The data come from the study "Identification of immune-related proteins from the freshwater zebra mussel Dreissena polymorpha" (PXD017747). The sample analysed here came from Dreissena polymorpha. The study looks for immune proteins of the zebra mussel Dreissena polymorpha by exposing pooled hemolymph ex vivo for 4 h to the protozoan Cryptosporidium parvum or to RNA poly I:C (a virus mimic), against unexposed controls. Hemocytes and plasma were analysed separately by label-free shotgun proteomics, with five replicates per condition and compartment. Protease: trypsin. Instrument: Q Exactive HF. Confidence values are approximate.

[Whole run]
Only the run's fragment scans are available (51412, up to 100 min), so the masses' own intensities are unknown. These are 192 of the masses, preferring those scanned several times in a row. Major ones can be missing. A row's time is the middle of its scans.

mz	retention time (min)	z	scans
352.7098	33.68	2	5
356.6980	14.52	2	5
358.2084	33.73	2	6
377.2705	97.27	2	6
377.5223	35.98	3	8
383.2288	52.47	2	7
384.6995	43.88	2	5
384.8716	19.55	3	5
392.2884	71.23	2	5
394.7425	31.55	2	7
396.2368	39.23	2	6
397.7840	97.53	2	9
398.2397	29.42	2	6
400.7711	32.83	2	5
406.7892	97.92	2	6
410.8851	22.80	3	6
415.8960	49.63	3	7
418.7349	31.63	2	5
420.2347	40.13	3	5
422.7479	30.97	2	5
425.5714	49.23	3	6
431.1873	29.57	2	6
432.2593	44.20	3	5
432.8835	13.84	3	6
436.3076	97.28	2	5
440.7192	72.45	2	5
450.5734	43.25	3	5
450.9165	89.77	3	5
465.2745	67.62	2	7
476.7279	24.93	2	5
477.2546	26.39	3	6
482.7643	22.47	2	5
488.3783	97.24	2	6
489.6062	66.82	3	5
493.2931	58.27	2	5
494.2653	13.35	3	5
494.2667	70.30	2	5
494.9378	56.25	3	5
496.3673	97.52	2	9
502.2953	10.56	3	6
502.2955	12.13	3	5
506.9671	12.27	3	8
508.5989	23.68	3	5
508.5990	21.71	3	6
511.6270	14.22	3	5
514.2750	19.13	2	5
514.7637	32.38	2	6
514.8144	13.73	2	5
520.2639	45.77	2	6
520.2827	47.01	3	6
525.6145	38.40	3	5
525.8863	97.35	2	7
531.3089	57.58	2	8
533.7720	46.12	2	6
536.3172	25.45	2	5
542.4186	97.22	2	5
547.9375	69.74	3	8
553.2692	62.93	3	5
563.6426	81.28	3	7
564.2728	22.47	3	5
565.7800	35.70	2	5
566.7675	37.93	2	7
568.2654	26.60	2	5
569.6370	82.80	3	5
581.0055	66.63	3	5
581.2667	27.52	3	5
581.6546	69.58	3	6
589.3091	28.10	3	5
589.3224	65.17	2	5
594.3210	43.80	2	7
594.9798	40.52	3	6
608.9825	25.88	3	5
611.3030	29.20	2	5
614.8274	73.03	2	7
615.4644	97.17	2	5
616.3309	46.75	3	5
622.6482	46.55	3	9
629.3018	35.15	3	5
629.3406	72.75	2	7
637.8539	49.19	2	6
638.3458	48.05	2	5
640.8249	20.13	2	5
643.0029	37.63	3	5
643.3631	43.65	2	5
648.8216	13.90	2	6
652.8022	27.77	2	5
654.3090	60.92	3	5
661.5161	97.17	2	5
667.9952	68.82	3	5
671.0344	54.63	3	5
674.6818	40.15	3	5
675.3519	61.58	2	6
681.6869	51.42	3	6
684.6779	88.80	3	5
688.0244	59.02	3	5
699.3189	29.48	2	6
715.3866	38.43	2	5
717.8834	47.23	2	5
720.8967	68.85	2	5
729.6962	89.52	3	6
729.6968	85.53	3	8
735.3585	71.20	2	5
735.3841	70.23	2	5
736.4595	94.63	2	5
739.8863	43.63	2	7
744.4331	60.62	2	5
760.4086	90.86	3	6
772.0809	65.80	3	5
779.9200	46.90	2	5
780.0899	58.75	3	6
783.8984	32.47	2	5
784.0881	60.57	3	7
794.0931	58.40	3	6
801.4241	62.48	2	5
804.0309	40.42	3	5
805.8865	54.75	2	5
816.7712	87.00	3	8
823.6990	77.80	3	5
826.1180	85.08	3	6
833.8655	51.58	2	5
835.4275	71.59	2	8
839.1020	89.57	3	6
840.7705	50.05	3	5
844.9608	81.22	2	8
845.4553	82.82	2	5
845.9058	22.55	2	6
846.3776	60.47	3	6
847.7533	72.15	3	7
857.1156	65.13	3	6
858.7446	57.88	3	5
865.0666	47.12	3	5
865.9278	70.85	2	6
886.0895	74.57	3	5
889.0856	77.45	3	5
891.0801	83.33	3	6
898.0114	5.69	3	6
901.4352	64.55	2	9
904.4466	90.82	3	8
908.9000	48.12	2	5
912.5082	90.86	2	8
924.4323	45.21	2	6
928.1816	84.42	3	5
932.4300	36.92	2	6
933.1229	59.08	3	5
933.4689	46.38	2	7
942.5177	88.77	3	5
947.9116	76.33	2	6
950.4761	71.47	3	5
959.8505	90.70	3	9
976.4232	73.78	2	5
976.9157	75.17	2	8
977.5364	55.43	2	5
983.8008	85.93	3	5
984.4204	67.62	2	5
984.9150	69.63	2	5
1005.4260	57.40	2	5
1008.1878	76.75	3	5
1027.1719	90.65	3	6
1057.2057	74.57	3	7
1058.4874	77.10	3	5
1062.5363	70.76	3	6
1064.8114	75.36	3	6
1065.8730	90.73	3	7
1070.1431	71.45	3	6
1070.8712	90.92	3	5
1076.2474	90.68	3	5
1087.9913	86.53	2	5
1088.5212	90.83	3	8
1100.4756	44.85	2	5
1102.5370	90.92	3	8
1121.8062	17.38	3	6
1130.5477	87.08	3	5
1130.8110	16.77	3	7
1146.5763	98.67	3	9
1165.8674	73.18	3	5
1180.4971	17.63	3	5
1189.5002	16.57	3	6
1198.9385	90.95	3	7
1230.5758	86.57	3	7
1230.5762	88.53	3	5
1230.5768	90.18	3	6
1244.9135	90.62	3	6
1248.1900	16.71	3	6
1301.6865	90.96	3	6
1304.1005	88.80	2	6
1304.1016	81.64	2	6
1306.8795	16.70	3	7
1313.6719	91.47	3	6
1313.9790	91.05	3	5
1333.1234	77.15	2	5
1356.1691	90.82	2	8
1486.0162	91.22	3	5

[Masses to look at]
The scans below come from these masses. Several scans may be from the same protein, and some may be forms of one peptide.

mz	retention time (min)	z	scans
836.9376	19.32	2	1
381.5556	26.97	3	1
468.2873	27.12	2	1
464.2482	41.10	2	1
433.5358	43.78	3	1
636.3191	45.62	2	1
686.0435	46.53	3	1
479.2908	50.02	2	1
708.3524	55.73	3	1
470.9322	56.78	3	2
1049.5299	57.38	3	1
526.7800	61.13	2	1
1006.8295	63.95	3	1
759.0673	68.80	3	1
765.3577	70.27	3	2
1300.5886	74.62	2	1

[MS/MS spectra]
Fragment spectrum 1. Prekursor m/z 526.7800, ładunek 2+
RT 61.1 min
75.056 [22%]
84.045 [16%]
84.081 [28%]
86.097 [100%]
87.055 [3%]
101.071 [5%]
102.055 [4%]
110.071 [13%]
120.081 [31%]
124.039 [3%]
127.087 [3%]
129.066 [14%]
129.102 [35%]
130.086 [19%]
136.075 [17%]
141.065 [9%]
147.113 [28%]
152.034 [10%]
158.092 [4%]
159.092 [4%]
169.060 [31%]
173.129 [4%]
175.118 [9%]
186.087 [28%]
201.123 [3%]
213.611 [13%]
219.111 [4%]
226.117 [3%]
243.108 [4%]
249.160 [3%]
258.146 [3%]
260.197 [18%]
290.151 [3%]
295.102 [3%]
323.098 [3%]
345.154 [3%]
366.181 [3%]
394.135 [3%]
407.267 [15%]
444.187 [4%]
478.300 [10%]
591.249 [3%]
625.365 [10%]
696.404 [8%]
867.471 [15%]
Peak annotations: 147.11 is y_1 +K, 260.20 is y_2 +L, 407.27 is y_3 +F, 478.30 is y_4 +A, 625.37 is y_5 +F, 696.40 is y_6 +A, 867.47 is y_8 +GN, 186.09 is b_2 +GQ, 243.11 is b_3 +G, 129.10 is y_1-H2O, 130.09 is y_1-NH3, 169.06 is b_2-NH3, 158.09 is a_2, 219.11 is internal AF, 290.15 is internal AFA, 366.18 is internal FAF, 84.05 is Q-NH3 immonium, 84.08 is K-NH3 immonium, 86.10 is L/I immonium, 87.06 is N immonium, 101.07 is Q immonium, 120.08 is F immonium
Leading candidate: GQGNAFAFLK
Probability correct: 0.99
Also possible: nothing close

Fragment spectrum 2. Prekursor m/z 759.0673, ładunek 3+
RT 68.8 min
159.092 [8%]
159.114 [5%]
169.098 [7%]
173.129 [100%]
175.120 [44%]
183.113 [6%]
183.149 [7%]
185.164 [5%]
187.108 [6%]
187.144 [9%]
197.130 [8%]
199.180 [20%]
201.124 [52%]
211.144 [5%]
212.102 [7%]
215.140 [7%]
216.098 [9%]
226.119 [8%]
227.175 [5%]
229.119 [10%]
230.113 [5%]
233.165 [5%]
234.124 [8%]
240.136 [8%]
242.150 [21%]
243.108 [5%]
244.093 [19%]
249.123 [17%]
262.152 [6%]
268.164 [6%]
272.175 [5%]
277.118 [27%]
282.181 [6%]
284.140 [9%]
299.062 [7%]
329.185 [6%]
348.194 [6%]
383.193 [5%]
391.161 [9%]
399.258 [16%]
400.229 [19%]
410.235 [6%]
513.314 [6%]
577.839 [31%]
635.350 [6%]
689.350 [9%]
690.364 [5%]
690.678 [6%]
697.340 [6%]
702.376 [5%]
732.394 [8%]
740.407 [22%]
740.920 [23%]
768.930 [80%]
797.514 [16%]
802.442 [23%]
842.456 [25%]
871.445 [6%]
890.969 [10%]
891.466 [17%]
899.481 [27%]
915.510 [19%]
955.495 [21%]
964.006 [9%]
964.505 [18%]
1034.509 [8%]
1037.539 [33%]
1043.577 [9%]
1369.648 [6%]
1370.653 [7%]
Peak annotations: 175.12 is y_1 +R, 400.23 is y_3 +PQ, 797.51 is y_6 +IKR, 399.26 is y_6^2, 513.31 is y_8^2 +ID, 577.84 is y_9^2 +E, 635.35 is y_10^2 +D, 740.41 is y_12^2 +PI, 768.93 is y_13^2 +G, 842.46 is y_14^2 +F, 899.48 is y_15^2 +N, 964.01 is y_16^2 +E, 1037.54 is y_17^2 +F, 201.12 is b_2 +SI, 348.19 is b_3 +F, 890.97 is y_15-NH3^2, 955.50 is y_16-NH3^2, 183.11 is b_2-H2O, 173.13 is a_2, 183.15 is internal PI-CO, 211.14 is internal PI, 216.10 is internal EN-CO, 226.12 is internal PQ, 229.12 is internal ID, 244.09 is internal EN, 249.12 is internal FE-CO, 268.16 is internal GPI, 277.12 is internal FE, 383.19 is internal GPID, 391.16 is internal FEN, 891.47 is y_15-NH3^2 isotope, 964.51 is y_16^2 isotope
Leading candidate: SIFENFGPIDEIDIKRPQR at M+1
Probability correct: 0.99
Also possible: nothing close

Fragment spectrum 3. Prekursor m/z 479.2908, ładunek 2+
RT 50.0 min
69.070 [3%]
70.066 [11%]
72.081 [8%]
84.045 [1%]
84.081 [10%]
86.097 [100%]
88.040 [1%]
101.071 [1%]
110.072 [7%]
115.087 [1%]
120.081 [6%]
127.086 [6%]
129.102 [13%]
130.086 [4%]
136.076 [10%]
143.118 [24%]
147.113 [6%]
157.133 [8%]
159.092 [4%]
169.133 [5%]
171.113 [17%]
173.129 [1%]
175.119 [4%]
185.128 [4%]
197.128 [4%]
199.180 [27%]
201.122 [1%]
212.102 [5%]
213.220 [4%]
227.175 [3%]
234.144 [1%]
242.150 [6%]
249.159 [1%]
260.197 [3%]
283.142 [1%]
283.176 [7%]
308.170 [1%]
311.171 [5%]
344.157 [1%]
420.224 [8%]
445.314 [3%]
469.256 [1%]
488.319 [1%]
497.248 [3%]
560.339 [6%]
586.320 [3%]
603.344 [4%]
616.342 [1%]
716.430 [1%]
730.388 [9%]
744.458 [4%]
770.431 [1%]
Peak annotations: 147.11 is y_1 +K, 260.20 is y_2 +L, 488.32 is y_4 +GK(carb), 603.34 is y_5 +D, 716.43 is y_6 +L, 171.11 is b_2 +GL, 242.15 is b_3 +A, 129.10 is y_1-H2O, 130.09 is y_1-NH3, 586.32 is y_5-NH3, 143.12 is a_2, 157.13 is internal LA-CO, 185.13 is internal LA, 344.16 is internal DGK(carb), 84.08 is K-NH3 immonium, 86.10 is L/I immonium, 88.04 is D immonium
Leading candidate: GLALDGK(carb)LK
Probability correct: 0.75
Also possible: something else (confidence 0.25)

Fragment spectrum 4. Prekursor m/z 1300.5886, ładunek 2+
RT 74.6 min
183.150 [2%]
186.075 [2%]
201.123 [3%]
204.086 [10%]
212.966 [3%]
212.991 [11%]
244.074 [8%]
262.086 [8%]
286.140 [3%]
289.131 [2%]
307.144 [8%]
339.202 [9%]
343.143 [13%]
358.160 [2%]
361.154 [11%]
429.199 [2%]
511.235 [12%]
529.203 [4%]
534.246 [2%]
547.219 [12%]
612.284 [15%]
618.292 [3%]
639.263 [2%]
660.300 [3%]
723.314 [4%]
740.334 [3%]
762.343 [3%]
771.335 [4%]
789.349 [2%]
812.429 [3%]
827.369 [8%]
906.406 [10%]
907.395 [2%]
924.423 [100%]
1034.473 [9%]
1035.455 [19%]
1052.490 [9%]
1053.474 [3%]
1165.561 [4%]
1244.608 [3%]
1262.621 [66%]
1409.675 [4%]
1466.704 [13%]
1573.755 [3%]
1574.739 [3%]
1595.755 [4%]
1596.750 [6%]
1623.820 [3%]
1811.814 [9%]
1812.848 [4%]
Peak annotations: 307.14 is y_2 +C(cam)K, 511.24 is y_4 +GF, 612.28 is y_5 +T, 740.33 is y_6 +Q, 827.37 is y_7 +S, 924.42 is y_8 +P, 1052.49 is y_9 +Q, 1165.56 is y_10 +I, 1262.62 is y_11 +P, 1409.68 is y_12 +F, 1466.70 is y_13 +G, 1595.76 is y_14 +E, 1811.81 is y_16 +SE, 906.41 is y_16^2, 262.09 is b_2 +C(cam)T, 361.15 is b_3 +V, 547.22 is b_5 +AD, 660.30 is b_6 +L, 789.35 is b_7 +E, 289.13 is y_2-H2O, 723.31 is y_6-NH3, 907.40 is y_8-NH3, 1034.47 is y_9-H2O, 1035.46 is y_9-NH3, 1244.61 is y_11-H2O, 244.07 is b_2-H2O, 343.14 is b_3-H2O, 529.20 is b_5-H2O, 771.34 is b_7-H2O, 201.12 is internal TV, 286.14 is internal VAD, 339.20 is internal PIQ, 358.16 is internal DLE, 429.20 is internal ADLE, 618.29 is internal PSQTGF, 1596.75 is y_14 isotope
Leading candidate: C(cam)TVADLESEEGFPIQPSQTGFC(cam)K
Probability correct: 0.99
Also possible: nothing close

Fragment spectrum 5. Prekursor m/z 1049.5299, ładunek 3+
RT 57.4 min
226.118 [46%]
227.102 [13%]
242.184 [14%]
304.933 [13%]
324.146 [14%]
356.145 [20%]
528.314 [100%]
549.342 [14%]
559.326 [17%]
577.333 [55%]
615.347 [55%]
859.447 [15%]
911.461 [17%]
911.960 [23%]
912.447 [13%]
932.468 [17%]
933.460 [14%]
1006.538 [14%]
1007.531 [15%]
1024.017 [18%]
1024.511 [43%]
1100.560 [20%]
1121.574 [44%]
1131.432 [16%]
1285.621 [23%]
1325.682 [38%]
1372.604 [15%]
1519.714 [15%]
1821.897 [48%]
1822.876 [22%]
Peak annotations: 528.31 is y_5, 615.35 is y_6 +S, 1006.54 is y_9 +FMI, 1121.57 is y_10 +D, 1821.90 is y_17, 911.46 is y_17^2, 1024.02 is y_19^2 +PQ, 1285.62 is y_24^2, 242.18 is b_2 +KL, 577.33 is b_5 +TYA, 932.47 is b_8 +PEE, 1100.56 is b_10 +PA, 1325.68 is b_12 +PQ, 559.33 is b_5-H2O, 549.34 is a_5, 226.12 is internal PQ, 227.10 is internal PE, 356.15 is internal PEE, 911.96 is y_17^2 isotope, 1024.51 is y_19^2 isotope
Leading candidate: KLTYAPEEPAPQPSAETSKDFMISPGNIK
Probability correct: 0.90
Also possible: nothing close

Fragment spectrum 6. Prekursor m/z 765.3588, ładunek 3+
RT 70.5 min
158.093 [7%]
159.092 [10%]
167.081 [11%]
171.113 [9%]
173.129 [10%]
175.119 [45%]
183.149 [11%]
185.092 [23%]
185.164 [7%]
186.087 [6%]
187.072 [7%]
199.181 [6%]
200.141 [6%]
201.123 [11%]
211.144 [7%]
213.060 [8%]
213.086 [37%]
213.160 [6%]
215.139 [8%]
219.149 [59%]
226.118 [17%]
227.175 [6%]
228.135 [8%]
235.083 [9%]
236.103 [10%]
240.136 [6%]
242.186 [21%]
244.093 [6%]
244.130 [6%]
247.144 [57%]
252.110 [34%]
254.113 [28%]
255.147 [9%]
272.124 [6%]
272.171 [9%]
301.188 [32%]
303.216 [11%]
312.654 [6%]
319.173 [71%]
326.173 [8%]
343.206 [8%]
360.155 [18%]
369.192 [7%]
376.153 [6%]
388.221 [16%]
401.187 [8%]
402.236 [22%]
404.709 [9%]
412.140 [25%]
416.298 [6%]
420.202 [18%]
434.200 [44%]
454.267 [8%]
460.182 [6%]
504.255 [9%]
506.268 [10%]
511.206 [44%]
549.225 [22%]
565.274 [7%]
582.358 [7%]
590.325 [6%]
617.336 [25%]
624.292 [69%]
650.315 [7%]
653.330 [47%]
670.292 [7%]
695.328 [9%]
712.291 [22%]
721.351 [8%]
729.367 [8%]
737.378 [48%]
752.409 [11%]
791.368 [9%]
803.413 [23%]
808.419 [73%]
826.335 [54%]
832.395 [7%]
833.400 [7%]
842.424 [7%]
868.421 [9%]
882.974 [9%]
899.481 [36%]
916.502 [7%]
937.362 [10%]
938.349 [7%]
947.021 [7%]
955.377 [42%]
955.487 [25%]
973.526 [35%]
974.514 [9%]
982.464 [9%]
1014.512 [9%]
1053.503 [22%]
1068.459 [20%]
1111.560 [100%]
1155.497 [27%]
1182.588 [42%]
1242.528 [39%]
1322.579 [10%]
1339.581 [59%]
Peak annotations: 175.12 is y_1 +R, 319.17 is y_3 +SG, 434.20 is y_4 +D, 549.23 is y_5 +D, 712.29 is y_6 +Y, 826.34 is y_7 +N, 955.38 is y_8 +E, 1068.46 is y_9 +L, 1155.50 is y_10 +S, 1242.53 is y_11 +S, 1339.58 is y_12 +P, 670.29 is y_12^2, 252.11 is b_2 +NH, 412.14 is b_3 +C(cam), 511.21 is b_4 +V, 624.29 is b_5 +L, 312.65 is b_5^2, 737.38 is b_6 +I, 369.19 is b_6^2, 808.42 is b_7 +A, 404.71 is b_7^2, 955.49 is b_8 +F, 158.09 is y_1-NH3, 937.36 is y_8-H2O, 938.35 is y_8-NH3, 235.08 is b_2-NH3, 167.08 is internal PS-H2O, 173.13 is internal SL-CO, 185.09 is internal PS, 185.16 is internal VL-CO, 199.18 is internal LI-CO, 201.12 is internal SL, 213.16 is internal VL, 227.18 is internal LI, 244.09 is internal EN, 254.11 is internal PSS-H2O, 272.12 is internal PSS
Leading candidate: NHC(cam)VLIAFPSSLENYDDSGR
Probability correct: 0.99
Also possible: nothing close

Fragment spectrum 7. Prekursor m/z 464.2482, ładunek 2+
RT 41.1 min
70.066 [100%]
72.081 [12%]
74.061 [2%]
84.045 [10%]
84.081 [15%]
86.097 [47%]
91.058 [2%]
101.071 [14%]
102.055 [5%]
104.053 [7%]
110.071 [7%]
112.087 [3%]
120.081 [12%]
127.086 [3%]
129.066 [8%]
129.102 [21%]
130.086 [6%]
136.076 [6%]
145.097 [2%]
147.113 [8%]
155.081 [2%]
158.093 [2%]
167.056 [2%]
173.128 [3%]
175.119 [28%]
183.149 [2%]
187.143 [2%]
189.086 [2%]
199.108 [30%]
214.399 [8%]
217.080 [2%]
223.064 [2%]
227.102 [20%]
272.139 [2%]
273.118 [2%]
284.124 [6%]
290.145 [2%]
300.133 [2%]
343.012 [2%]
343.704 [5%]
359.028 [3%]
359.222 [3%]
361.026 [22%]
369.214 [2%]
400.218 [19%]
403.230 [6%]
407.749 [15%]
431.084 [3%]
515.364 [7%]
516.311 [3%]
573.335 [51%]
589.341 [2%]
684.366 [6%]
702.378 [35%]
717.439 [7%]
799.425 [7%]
Peak annotations: 175.12 is y_1 +R, 290.15 is y_2 +D, 403.23 is y_3 +L, 516.31 is y_4 +L, 573.34 is y_5 +G, 702.38 is y_6 +E, 799.43 is y_7 +P, 400.22 is y_7^2, 129.07 is b_2 +GA, 158.09 is y_1-NH3, 272.14 is y_2-H2O, 273.12 is y_2-NH3, 684.37 is y_6-H2O, 101.07 is a_2, 199.11 is internal PE-CO, 227.10 is internal PE, 284.12 is internal PEG, 70.07 is P immonium, 84.05 is E-H2O immonium, 86.10 is L/I immonium, 102.06 is E immonium, 112.09 is R-NH3 immonium
Leading candidate: GAPEGLLDR
Probability correct: 0.99
Also possible: nothing close

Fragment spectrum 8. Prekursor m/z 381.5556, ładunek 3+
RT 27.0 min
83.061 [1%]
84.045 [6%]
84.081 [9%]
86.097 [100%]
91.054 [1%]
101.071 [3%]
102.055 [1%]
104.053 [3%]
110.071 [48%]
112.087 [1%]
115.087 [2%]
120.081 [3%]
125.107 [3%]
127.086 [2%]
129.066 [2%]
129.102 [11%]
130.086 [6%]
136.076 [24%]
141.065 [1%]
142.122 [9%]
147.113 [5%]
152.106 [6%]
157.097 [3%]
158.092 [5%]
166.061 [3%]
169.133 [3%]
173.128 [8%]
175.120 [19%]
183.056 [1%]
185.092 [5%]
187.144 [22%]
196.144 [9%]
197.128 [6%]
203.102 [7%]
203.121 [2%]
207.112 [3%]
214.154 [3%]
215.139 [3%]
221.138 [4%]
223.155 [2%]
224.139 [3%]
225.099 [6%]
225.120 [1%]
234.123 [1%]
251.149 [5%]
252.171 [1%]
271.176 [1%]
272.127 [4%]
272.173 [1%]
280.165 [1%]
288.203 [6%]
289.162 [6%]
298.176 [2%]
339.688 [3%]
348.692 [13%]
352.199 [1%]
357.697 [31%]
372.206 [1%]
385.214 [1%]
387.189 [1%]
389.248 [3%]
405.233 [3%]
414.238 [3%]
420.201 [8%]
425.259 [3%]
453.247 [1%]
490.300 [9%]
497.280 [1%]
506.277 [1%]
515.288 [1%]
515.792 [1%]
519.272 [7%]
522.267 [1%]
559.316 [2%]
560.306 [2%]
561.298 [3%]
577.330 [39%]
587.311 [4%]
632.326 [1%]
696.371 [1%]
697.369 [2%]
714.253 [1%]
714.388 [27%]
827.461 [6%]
Peak annotations: 175.12 is y_1 +R, 288.20 is y_2 +L, 389.25 is y_3 +T, 490.30 is y_4 +T, 577.33 is y_5 +S, 714.39 is y_6 +H, 357.70 is y_6^2, 827.46 is y_7 +I, 414.24 is y_7^2, 515.29 is y_9^2 +TT, 215.14 is b_2 +LT, 158.09 is y_1-NH3, 271.18 is y_2-NH3, 559.32 is y_5-H2O, 560.31 is y_5-NH3, 280.17 is y_5-H2O^2, 696.37 is y_6-H2O, 697.37 is y_6-NH3, 348.69 is y_6-H2O^2, 405.23 is y_7-H2O^2, 506.28 is y_9-H2O^2, 197.13 is b_2-H2O, 298.18 is b_3-H2O, 187.14 is a_2, 185.09 is internal TT-H2O, 203.10 is internal TT, 223.16 is internal IH-CO, 225.10 is internal HS, 251.15 is internal IH, 352.20 is internal TIH, 453.25 is internal TTIH, 86.10 is L/I immonium, 110.07 is H immonium, 112.09 is R-NH3 immonium, 515.79 is y_9^2 isotope
Leading candidate: LTTIHSTTLR
Probability correct: 0.99
Also possible: nothing close

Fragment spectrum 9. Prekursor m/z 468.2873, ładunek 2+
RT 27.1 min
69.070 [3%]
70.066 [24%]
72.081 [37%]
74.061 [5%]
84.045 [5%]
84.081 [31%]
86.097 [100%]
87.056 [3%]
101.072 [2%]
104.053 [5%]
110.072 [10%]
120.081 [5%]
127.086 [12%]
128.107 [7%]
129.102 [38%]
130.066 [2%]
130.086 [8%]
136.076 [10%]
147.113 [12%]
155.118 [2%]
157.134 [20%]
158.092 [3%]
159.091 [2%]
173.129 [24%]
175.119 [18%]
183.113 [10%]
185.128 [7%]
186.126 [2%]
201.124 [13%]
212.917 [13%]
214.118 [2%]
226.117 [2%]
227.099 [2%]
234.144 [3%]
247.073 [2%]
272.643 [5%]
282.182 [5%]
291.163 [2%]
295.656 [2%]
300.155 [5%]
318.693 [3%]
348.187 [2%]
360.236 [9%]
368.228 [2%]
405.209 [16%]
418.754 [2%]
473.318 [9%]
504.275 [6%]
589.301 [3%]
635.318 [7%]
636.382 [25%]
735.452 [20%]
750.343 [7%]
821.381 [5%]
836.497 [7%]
Peak annotations: 175.12 is y_1 +R, 360.24 is y_3 +GK, 473.32 is y_4 +L, 636.38 is y_5 +Y, 318.69 is y_5^2, 735.45 is y_6 +V, 368.23 is y_6^2, 836.50 is y_7 +T, 418.75 is y_7^2, 201.12 is b_2 +VT, 158.09 is y_1-NH3, 183.11 is b_2-H2O, 282.18 is b_3-H2O, 173.13 is a_2, 72.08 is V immonium, 74.06 is T immonium, 84.08 is K-NH3 immonium, 86.10 is L/I immonium, 136.08 is Y immonium
Leading candidate: VTVYLGKR
Probability correct: 0.99
Also possible: nothing close

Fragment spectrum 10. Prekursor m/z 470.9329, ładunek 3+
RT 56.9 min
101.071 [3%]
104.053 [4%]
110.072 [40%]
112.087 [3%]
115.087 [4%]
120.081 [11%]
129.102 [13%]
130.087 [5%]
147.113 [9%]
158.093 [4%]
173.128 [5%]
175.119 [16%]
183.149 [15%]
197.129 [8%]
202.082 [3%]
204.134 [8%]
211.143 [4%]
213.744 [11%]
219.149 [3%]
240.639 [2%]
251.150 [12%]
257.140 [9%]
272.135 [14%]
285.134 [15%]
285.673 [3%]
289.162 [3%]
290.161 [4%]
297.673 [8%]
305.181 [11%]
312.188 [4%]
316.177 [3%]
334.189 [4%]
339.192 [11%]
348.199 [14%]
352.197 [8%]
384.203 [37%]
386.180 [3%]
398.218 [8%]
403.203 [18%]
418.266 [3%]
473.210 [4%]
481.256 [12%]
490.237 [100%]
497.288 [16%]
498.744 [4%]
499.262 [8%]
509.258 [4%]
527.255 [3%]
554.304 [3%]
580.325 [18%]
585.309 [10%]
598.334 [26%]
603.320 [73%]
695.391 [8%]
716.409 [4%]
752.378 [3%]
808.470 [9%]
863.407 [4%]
Peak annotations: 175.12 is y_1 +R, 289.16 is y_2 +N, 403.20 is y_3 +N, 490.24 is y_4 +S, 603.32 is y_5 +L, 716.41 is y_6 +L, 384.20 is b_3 +VFH, 497.29 is b_4 +L, 598.33 is b_5 +T, 695.39 is b_6 +P, 348.20 is b_6^2, 808.47 is b_7 +L, 158.09 is y_1-NH3, 272.14 is y_2-NH3, 386.18 is y_3-NH3, 473.21 is y_4-NH3, 585.31 is y_5-H2O, 580.33 is b_5-H2O, 339.19 is b_6-H2O^2, 219.15 is a_2, 183.15 is internal PL-CO, 202.08 is internal SN, 211.14 is internal PL, 251.15 is internal HL, 257.14 is internal FH-CO, 285.13 is internal FH, 334.19 is internal HLT-H2O, 352.20 is internal HLT, 398.22 is internal FHL, 499.26 is internal FHLT, 110.07 is H immonium, 112.09 is R-NH3 immonium, 120.08 is F immonium
Leading candidate: VFHLTPLLSNNR
Probability correct: 0.99
Also possible: nothing close

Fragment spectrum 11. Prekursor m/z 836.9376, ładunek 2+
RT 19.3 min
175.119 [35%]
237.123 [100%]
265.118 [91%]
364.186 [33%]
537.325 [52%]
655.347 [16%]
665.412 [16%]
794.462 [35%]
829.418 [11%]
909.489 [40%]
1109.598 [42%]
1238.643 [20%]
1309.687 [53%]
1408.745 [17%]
Peak annotations: 175.12 is y_1 +R, 537.33 is y_4 +PHK, 665.41 is y_5 +K, 794.46 is y_6 +E, 909.49 is y_7 +D, 1109.60 is y_9 +SL, 1238.64 is y_10 +E, 1309.69 is y_11 +A, 655.35 is y_11^2, 1408.75 is y_12 +V, 265.12 is b_2 +TY, 364.19 is b_3 +V, 237.12 is a_2
Leading candidate: TYVAESLDEKPHKR
Probability correct: 0.99
Also possible: nothing close

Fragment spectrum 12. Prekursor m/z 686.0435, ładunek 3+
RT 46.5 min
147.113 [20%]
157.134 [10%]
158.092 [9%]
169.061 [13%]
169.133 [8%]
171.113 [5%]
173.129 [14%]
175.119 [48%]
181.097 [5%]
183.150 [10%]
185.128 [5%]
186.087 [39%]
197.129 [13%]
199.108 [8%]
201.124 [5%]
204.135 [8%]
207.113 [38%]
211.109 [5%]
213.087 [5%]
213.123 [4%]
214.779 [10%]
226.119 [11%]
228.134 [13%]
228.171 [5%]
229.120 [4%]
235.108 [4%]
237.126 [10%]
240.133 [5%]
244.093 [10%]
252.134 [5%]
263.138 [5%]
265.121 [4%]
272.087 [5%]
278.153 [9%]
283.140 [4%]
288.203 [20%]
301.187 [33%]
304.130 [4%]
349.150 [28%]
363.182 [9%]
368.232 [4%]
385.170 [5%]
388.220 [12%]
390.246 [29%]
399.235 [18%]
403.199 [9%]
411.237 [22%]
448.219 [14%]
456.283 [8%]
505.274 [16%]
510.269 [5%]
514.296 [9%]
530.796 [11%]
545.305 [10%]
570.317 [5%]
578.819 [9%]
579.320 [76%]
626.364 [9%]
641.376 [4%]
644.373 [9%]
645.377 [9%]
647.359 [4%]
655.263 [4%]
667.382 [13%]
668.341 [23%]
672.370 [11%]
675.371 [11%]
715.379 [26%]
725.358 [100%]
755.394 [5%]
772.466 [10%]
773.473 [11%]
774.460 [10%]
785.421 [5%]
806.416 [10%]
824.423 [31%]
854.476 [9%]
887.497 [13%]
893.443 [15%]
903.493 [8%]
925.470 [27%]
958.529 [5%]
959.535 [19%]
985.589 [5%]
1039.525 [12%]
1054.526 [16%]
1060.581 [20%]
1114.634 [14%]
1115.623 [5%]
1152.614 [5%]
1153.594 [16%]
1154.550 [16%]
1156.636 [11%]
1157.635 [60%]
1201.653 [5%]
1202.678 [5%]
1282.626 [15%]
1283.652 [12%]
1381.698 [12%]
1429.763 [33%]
Peak annotations: 147.11 is y_1 +K, 278.15 is y_2 +M, 1114.63 is y_9, 1201.65 is y_10 +S, 1429.76 is y_12 +PM, 715.38 is y_12^2, 228.13 is b_2 +VQ, 626.36 is b_6, 252.13 is y_4-NH3^2, 211.11 is b_2-NH3, 510.27 is b_5-NH3, 824.42 is b_15-NH3^2
Leading candidate: VQGNKVPMSPVIREEIMK at M+1
Probability correct: 0.75
Also possible: something else (confidence 0.25)

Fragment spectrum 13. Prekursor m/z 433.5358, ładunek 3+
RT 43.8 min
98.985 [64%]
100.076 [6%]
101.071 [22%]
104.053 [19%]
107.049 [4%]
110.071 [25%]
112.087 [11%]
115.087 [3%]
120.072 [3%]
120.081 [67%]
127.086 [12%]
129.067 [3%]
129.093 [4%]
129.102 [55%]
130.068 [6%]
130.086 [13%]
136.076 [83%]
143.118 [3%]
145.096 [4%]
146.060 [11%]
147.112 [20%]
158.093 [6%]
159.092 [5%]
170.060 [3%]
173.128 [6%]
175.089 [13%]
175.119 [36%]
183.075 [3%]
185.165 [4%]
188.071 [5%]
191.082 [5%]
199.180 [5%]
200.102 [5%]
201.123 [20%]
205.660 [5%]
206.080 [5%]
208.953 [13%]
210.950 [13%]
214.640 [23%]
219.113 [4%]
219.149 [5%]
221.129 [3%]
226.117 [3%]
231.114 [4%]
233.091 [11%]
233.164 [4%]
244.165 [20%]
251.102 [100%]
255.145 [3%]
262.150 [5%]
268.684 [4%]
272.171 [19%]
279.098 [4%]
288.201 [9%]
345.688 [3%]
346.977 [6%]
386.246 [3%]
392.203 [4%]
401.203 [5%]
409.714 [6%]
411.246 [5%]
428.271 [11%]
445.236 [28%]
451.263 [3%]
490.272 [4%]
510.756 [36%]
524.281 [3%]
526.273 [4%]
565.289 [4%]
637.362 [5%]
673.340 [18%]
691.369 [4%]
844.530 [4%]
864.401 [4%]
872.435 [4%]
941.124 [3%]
Peak annotations: 175.12 is y_1 +R, 272.17 is y_2 +P, 428.27 is y_3 +R, 214.64 is y_3^2, 345.69 is y_5^2 +FD, 409.71 is y_6^2 +Q, 445.24 is y_7^2 +A, 510.76 is y_8^2 +M, 279.10 is b_2 +DY, 158.09 is y_1-NH3, 255.15 is y_2-NH3, 411.25 is y_3-NH3, 526.27 is y_4-NH3, 673.34 is y_5-NH3, 401.20 is y_6-NH3^2, 872.44 is y_7-NH3, 251.10 is a_2, 200.10 is internal AQ, 101.07 is Q immonium, 104.05 is M immonium, 112.09 is R-NH3 immonium, 120.08 is F immonium, 136.08 is Y immonium
Leading candidate: DYMAQFDRPR
Probability correct: 0.99
Also possible: nothing close

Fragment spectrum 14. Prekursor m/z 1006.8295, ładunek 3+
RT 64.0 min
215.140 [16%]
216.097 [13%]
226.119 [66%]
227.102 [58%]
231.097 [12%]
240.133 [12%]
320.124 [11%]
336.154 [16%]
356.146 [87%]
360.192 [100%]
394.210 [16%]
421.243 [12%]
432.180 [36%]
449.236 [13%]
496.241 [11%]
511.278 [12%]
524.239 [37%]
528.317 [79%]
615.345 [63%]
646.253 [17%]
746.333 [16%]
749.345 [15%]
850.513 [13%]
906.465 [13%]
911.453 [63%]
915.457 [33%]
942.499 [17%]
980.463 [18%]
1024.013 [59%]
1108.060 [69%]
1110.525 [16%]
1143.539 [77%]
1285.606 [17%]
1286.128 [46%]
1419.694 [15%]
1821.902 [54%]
Compared with scan 5, the neutral mass is about 128.10 Da lighter. Shared peaks include that scan's y_5, y_6, y_17, y_17^2, y_19^2 and y_24^2. Shifted by that mass: scan 5's b_5 to 449.24 (b_4 here).
Peak annotations: 528.32 is y_5, 615.35 is y_6 +S, 1821.90 is y_17, 911.45 is y_17^2, 1024.01 is y_19^2 +PQ, 1108.06 is y_21^2 +PA, 1285.61 is y_24^2 +PEE, 215.14 is b_2 +LT, 449.24 is b_4 +YA, 511.28 is y_5-NH3, 360.19 is b_3-H2O, 421.24 is a_4, 226.12 is internal PQ, 227.10 is internal PE, 231.10 is internal ET, 336.15 is internal TYA, 356.15 is internal PEE, 394.21 is internal PAPQ
Leading candidate: LTYAPEEPAPQPSAETSKDFMISPGNIK
Probability correct: 0.90
Also possible: nothing close

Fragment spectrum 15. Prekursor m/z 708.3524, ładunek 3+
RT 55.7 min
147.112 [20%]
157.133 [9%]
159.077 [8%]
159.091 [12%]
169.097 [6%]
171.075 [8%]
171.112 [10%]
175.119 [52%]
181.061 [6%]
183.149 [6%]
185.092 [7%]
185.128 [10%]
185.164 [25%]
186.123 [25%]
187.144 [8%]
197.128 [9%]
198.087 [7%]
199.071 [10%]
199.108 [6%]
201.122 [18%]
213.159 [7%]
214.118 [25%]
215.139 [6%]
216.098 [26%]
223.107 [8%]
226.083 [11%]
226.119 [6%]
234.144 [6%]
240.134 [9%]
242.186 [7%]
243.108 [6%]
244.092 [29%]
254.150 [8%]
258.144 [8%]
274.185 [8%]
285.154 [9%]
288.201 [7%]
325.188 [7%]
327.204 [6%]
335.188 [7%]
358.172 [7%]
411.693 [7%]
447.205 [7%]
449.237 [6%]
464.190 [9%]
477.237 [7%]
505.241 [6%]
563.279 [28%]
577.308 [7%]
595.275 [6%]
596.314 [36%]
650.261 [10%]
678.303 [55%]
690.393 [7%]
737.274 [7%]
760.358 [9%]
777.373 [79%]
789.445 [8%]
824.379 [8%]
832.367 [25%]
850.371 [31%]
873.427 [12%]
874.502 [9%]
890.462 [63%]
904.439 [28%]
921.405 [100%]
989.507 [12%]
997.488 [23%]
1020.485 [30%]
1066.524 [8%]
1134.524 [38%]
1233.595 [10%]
Peak annotations: 147.11 is y_1 +K, 234.14 is y_2 +S, 335.19 is y_3 +T, 449.24 is y_4 +N, 563.28 is y_5 +N, 678.30 is y_6 +D, 777.37 is y_7 +V, 890.46 is y_8 +L, 989.51 is y_9 +V, 464.19 is b_3 +YYH, 650.26 is b_5 +GE, 737.27 is b_6 +S, 850.37 is b_7 +I, 921.41 is b_8 +A, 1020.49 is b_9 +V, 1134.52 is b_10 +N, 1233.60 is b_11 +V, 760.36 is y_7-NH3, 873.43 is y_8-NH3, 832.37 is b_7-H2O, 157.13 is internal IA-CO, 171.11 is internal AV, 185.13 is internal IA, 185.16 is internal VL-CO, 186.12 is internal VN-CO, 198.09 is internal NT-H2O, 201.12 is internal SI, 213.16 is internal VL, 214.12 is internal VN, 216.10 is internal NT, 285.15 is internal AVN, 327.20 is internal NVL
Leading candidate: YYHGESIAVNVLVDNNTSK
Probability correct: 0.99
Also possible: nothing close

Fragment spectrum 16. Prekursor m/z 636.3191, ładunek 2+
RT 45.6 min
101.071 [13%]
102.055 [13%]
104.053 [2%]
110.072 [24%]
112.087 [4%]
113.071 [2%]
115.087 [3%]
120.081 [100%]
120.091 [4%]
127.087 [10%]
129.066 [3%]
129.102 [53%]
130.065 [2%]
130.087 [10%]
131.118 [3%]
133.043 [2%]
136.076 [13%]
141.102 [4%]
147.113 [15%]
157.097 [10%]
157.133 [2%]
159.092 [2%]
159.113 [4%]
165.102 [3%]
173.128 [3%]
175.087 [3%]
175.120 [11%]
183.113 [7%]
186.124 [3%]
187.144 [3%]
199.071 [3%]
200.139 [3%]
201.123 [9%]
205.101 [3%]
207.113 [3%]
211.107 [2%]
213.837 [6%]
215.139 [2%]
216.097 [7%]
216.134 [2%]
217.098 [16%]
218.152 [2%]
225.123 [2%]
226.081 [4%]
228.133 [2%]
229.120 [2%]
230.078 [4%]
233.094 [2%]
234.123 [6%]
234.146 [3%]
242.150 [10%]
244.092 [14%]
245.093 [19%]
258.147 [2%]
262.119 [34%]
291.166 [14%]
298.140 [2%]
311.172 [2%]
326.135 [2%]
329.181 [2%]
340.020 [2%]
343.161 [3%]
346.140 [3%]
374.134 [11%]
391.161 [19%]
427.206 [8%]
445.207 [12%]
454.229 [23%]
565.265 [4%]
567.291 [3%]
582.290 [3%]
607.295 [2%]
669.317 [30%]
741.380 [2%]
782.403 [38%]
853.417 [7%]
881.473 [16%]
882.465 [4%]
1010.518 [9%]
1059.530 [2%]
Peak annotations: 147.11 is y_1 +K, 234.15 is y_2 +S, 291.17 is y_3 +G, 454.23 is y_4 +Y, 582.29 is y_5 +Q, 669.32 is y_6 +S, 782.40 is y_7 +L, 881.47 is y_8 +V, 1010.52 is y_9 +E, 262.12 is b_2 +FN, 391.16 is b_3 +E, 129.10 is y_1-H2O, 130.09 is y_1-NH3, 216.13 is y_2-H2O, 565.27 is y_5-NH3, 245.09 is b_2-NH3, 374.13 is b_3-NH3, 234.12 is a_2, 173.13 is internal LS-CO, 183.11 is internal LS-H2O, 201.12 is internal LS, 211.11 is internal EV-H2O, 216.10 is internal SQ, 226.08 is internal NE-H2O, 229.12 is internal EV, 244.09 is internal NE, 311.17 is internal LSQ-H2O, 329.18 is internal LSQ, 343.16 is internal NEV, 101.07 is Q immonium, 102.06 is E immonium, 120.08 is F immonium, 136.08 is Y immonium
Leading candidate: FNEVLSQYGSK
Probability correct: 0.99
Also possible: nothing close

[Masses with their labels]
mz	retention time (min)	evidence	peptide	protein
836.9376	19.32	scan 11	TYVAESLDEKPHKR	Arrestin C-terminal-like domain-containing protein (A0A9D4FWQ1)
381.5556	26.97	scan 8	LTTIHSTTLR	P-type Ca(2+) transporter (A0A9D4N6R8)
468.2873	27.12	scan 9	VTVYLGKR	Arrestin C-terminal-like domain-containing protein (A0A9D4FWQ1)
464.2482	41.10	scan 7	GAPEGLLDR	P-type Ca(2+) transporter (A0A9D4N6R8)
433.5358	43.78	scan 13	DYMAQFDRPR	RNA-binding protein 15 (A0A9D4MTE4)
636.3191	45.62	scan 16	FNEVLSQYGSK	26S proteasome regulatory subunit RPN3 (A0A9D4BQ80)
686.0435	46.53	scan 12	VQGNKVPMSPVIREEIMK at M+1 (uncertain)	P-type Ca(2+) transporter (A0A9D4N6R8), if the peptide is right
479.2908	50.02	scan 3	GLALDGK(carb)LK (uncertain)	Arrestin C-terminal-like domain-containing protein (A0A9D4FWQ1), if the peptide is right
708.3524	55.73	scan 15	YYHGESIAVNVLVDNNTSK	Arrestin C-terminal-like domain-containing protein (A0A9D4FWQ1)
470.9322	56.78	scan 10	VFHLTPLLSNNR	Arrestin C-terminal-like domain-containing protein (A0A9D4FWQ1)
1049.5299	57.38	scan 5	KLTYAPEEPAPQPSAETSKDFMISPGNIK	Arrestin C-terminal-like domain-containing protein (A0A9D4FWQ1)
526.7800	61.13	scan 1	GQGNAFAFLK	RNA-binding protein 15 (A0A9D4MTE4)
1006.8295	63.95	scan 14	LTYAPEEPAPQPSAETSKDFMISPGNIK	Arrestin C-terminal-like domain-containing protein (A0A9D4FWQ1)
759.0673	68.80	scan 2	SIFENFGPIDEIDIKRPQR at M+1	RNA-binding protein 15 (A0A9D4MTE4)
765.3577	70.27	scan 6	NHC(cam)VLIAFPSSLENYDDSGR	RNA-binding protein 15 (A0A9D4MTE4)
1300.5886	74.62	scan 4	C(cam)TVADLESEEGFPIQPSQTGFC(cam)K	Arrestin C-terminal-like domain-containing protein (A0A9D4FWQ1)

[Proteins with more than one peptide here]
- Scans 1, 2, 6 and 13: 4 peptides of RNA-binding protein 15 (DPMN_004839, A0A9D4MTE4). These scans cover residues 284-312, 437-446 and 624-643 of its 721 residues.
- Scans 4, 5, 9, 10, 11, 14 and 15: 7 peptides of Arrestin C-terminal-like domain-containing protein (DPMN_134151, A0A9D4FWQ1). These scans cover residues 20-27, 150-163, 172-200, 210-228 and 253-287 of its 419 residues. Scan 3 may belong here too.
- Scans 7 and 8: 2 peptides of P-type Ca(2+) transporter (DPMN_011761, A0A9D4N6R8). These scans cover residues 92-101 and 420-428 of its 903 residues. Scan 12 may belong here too.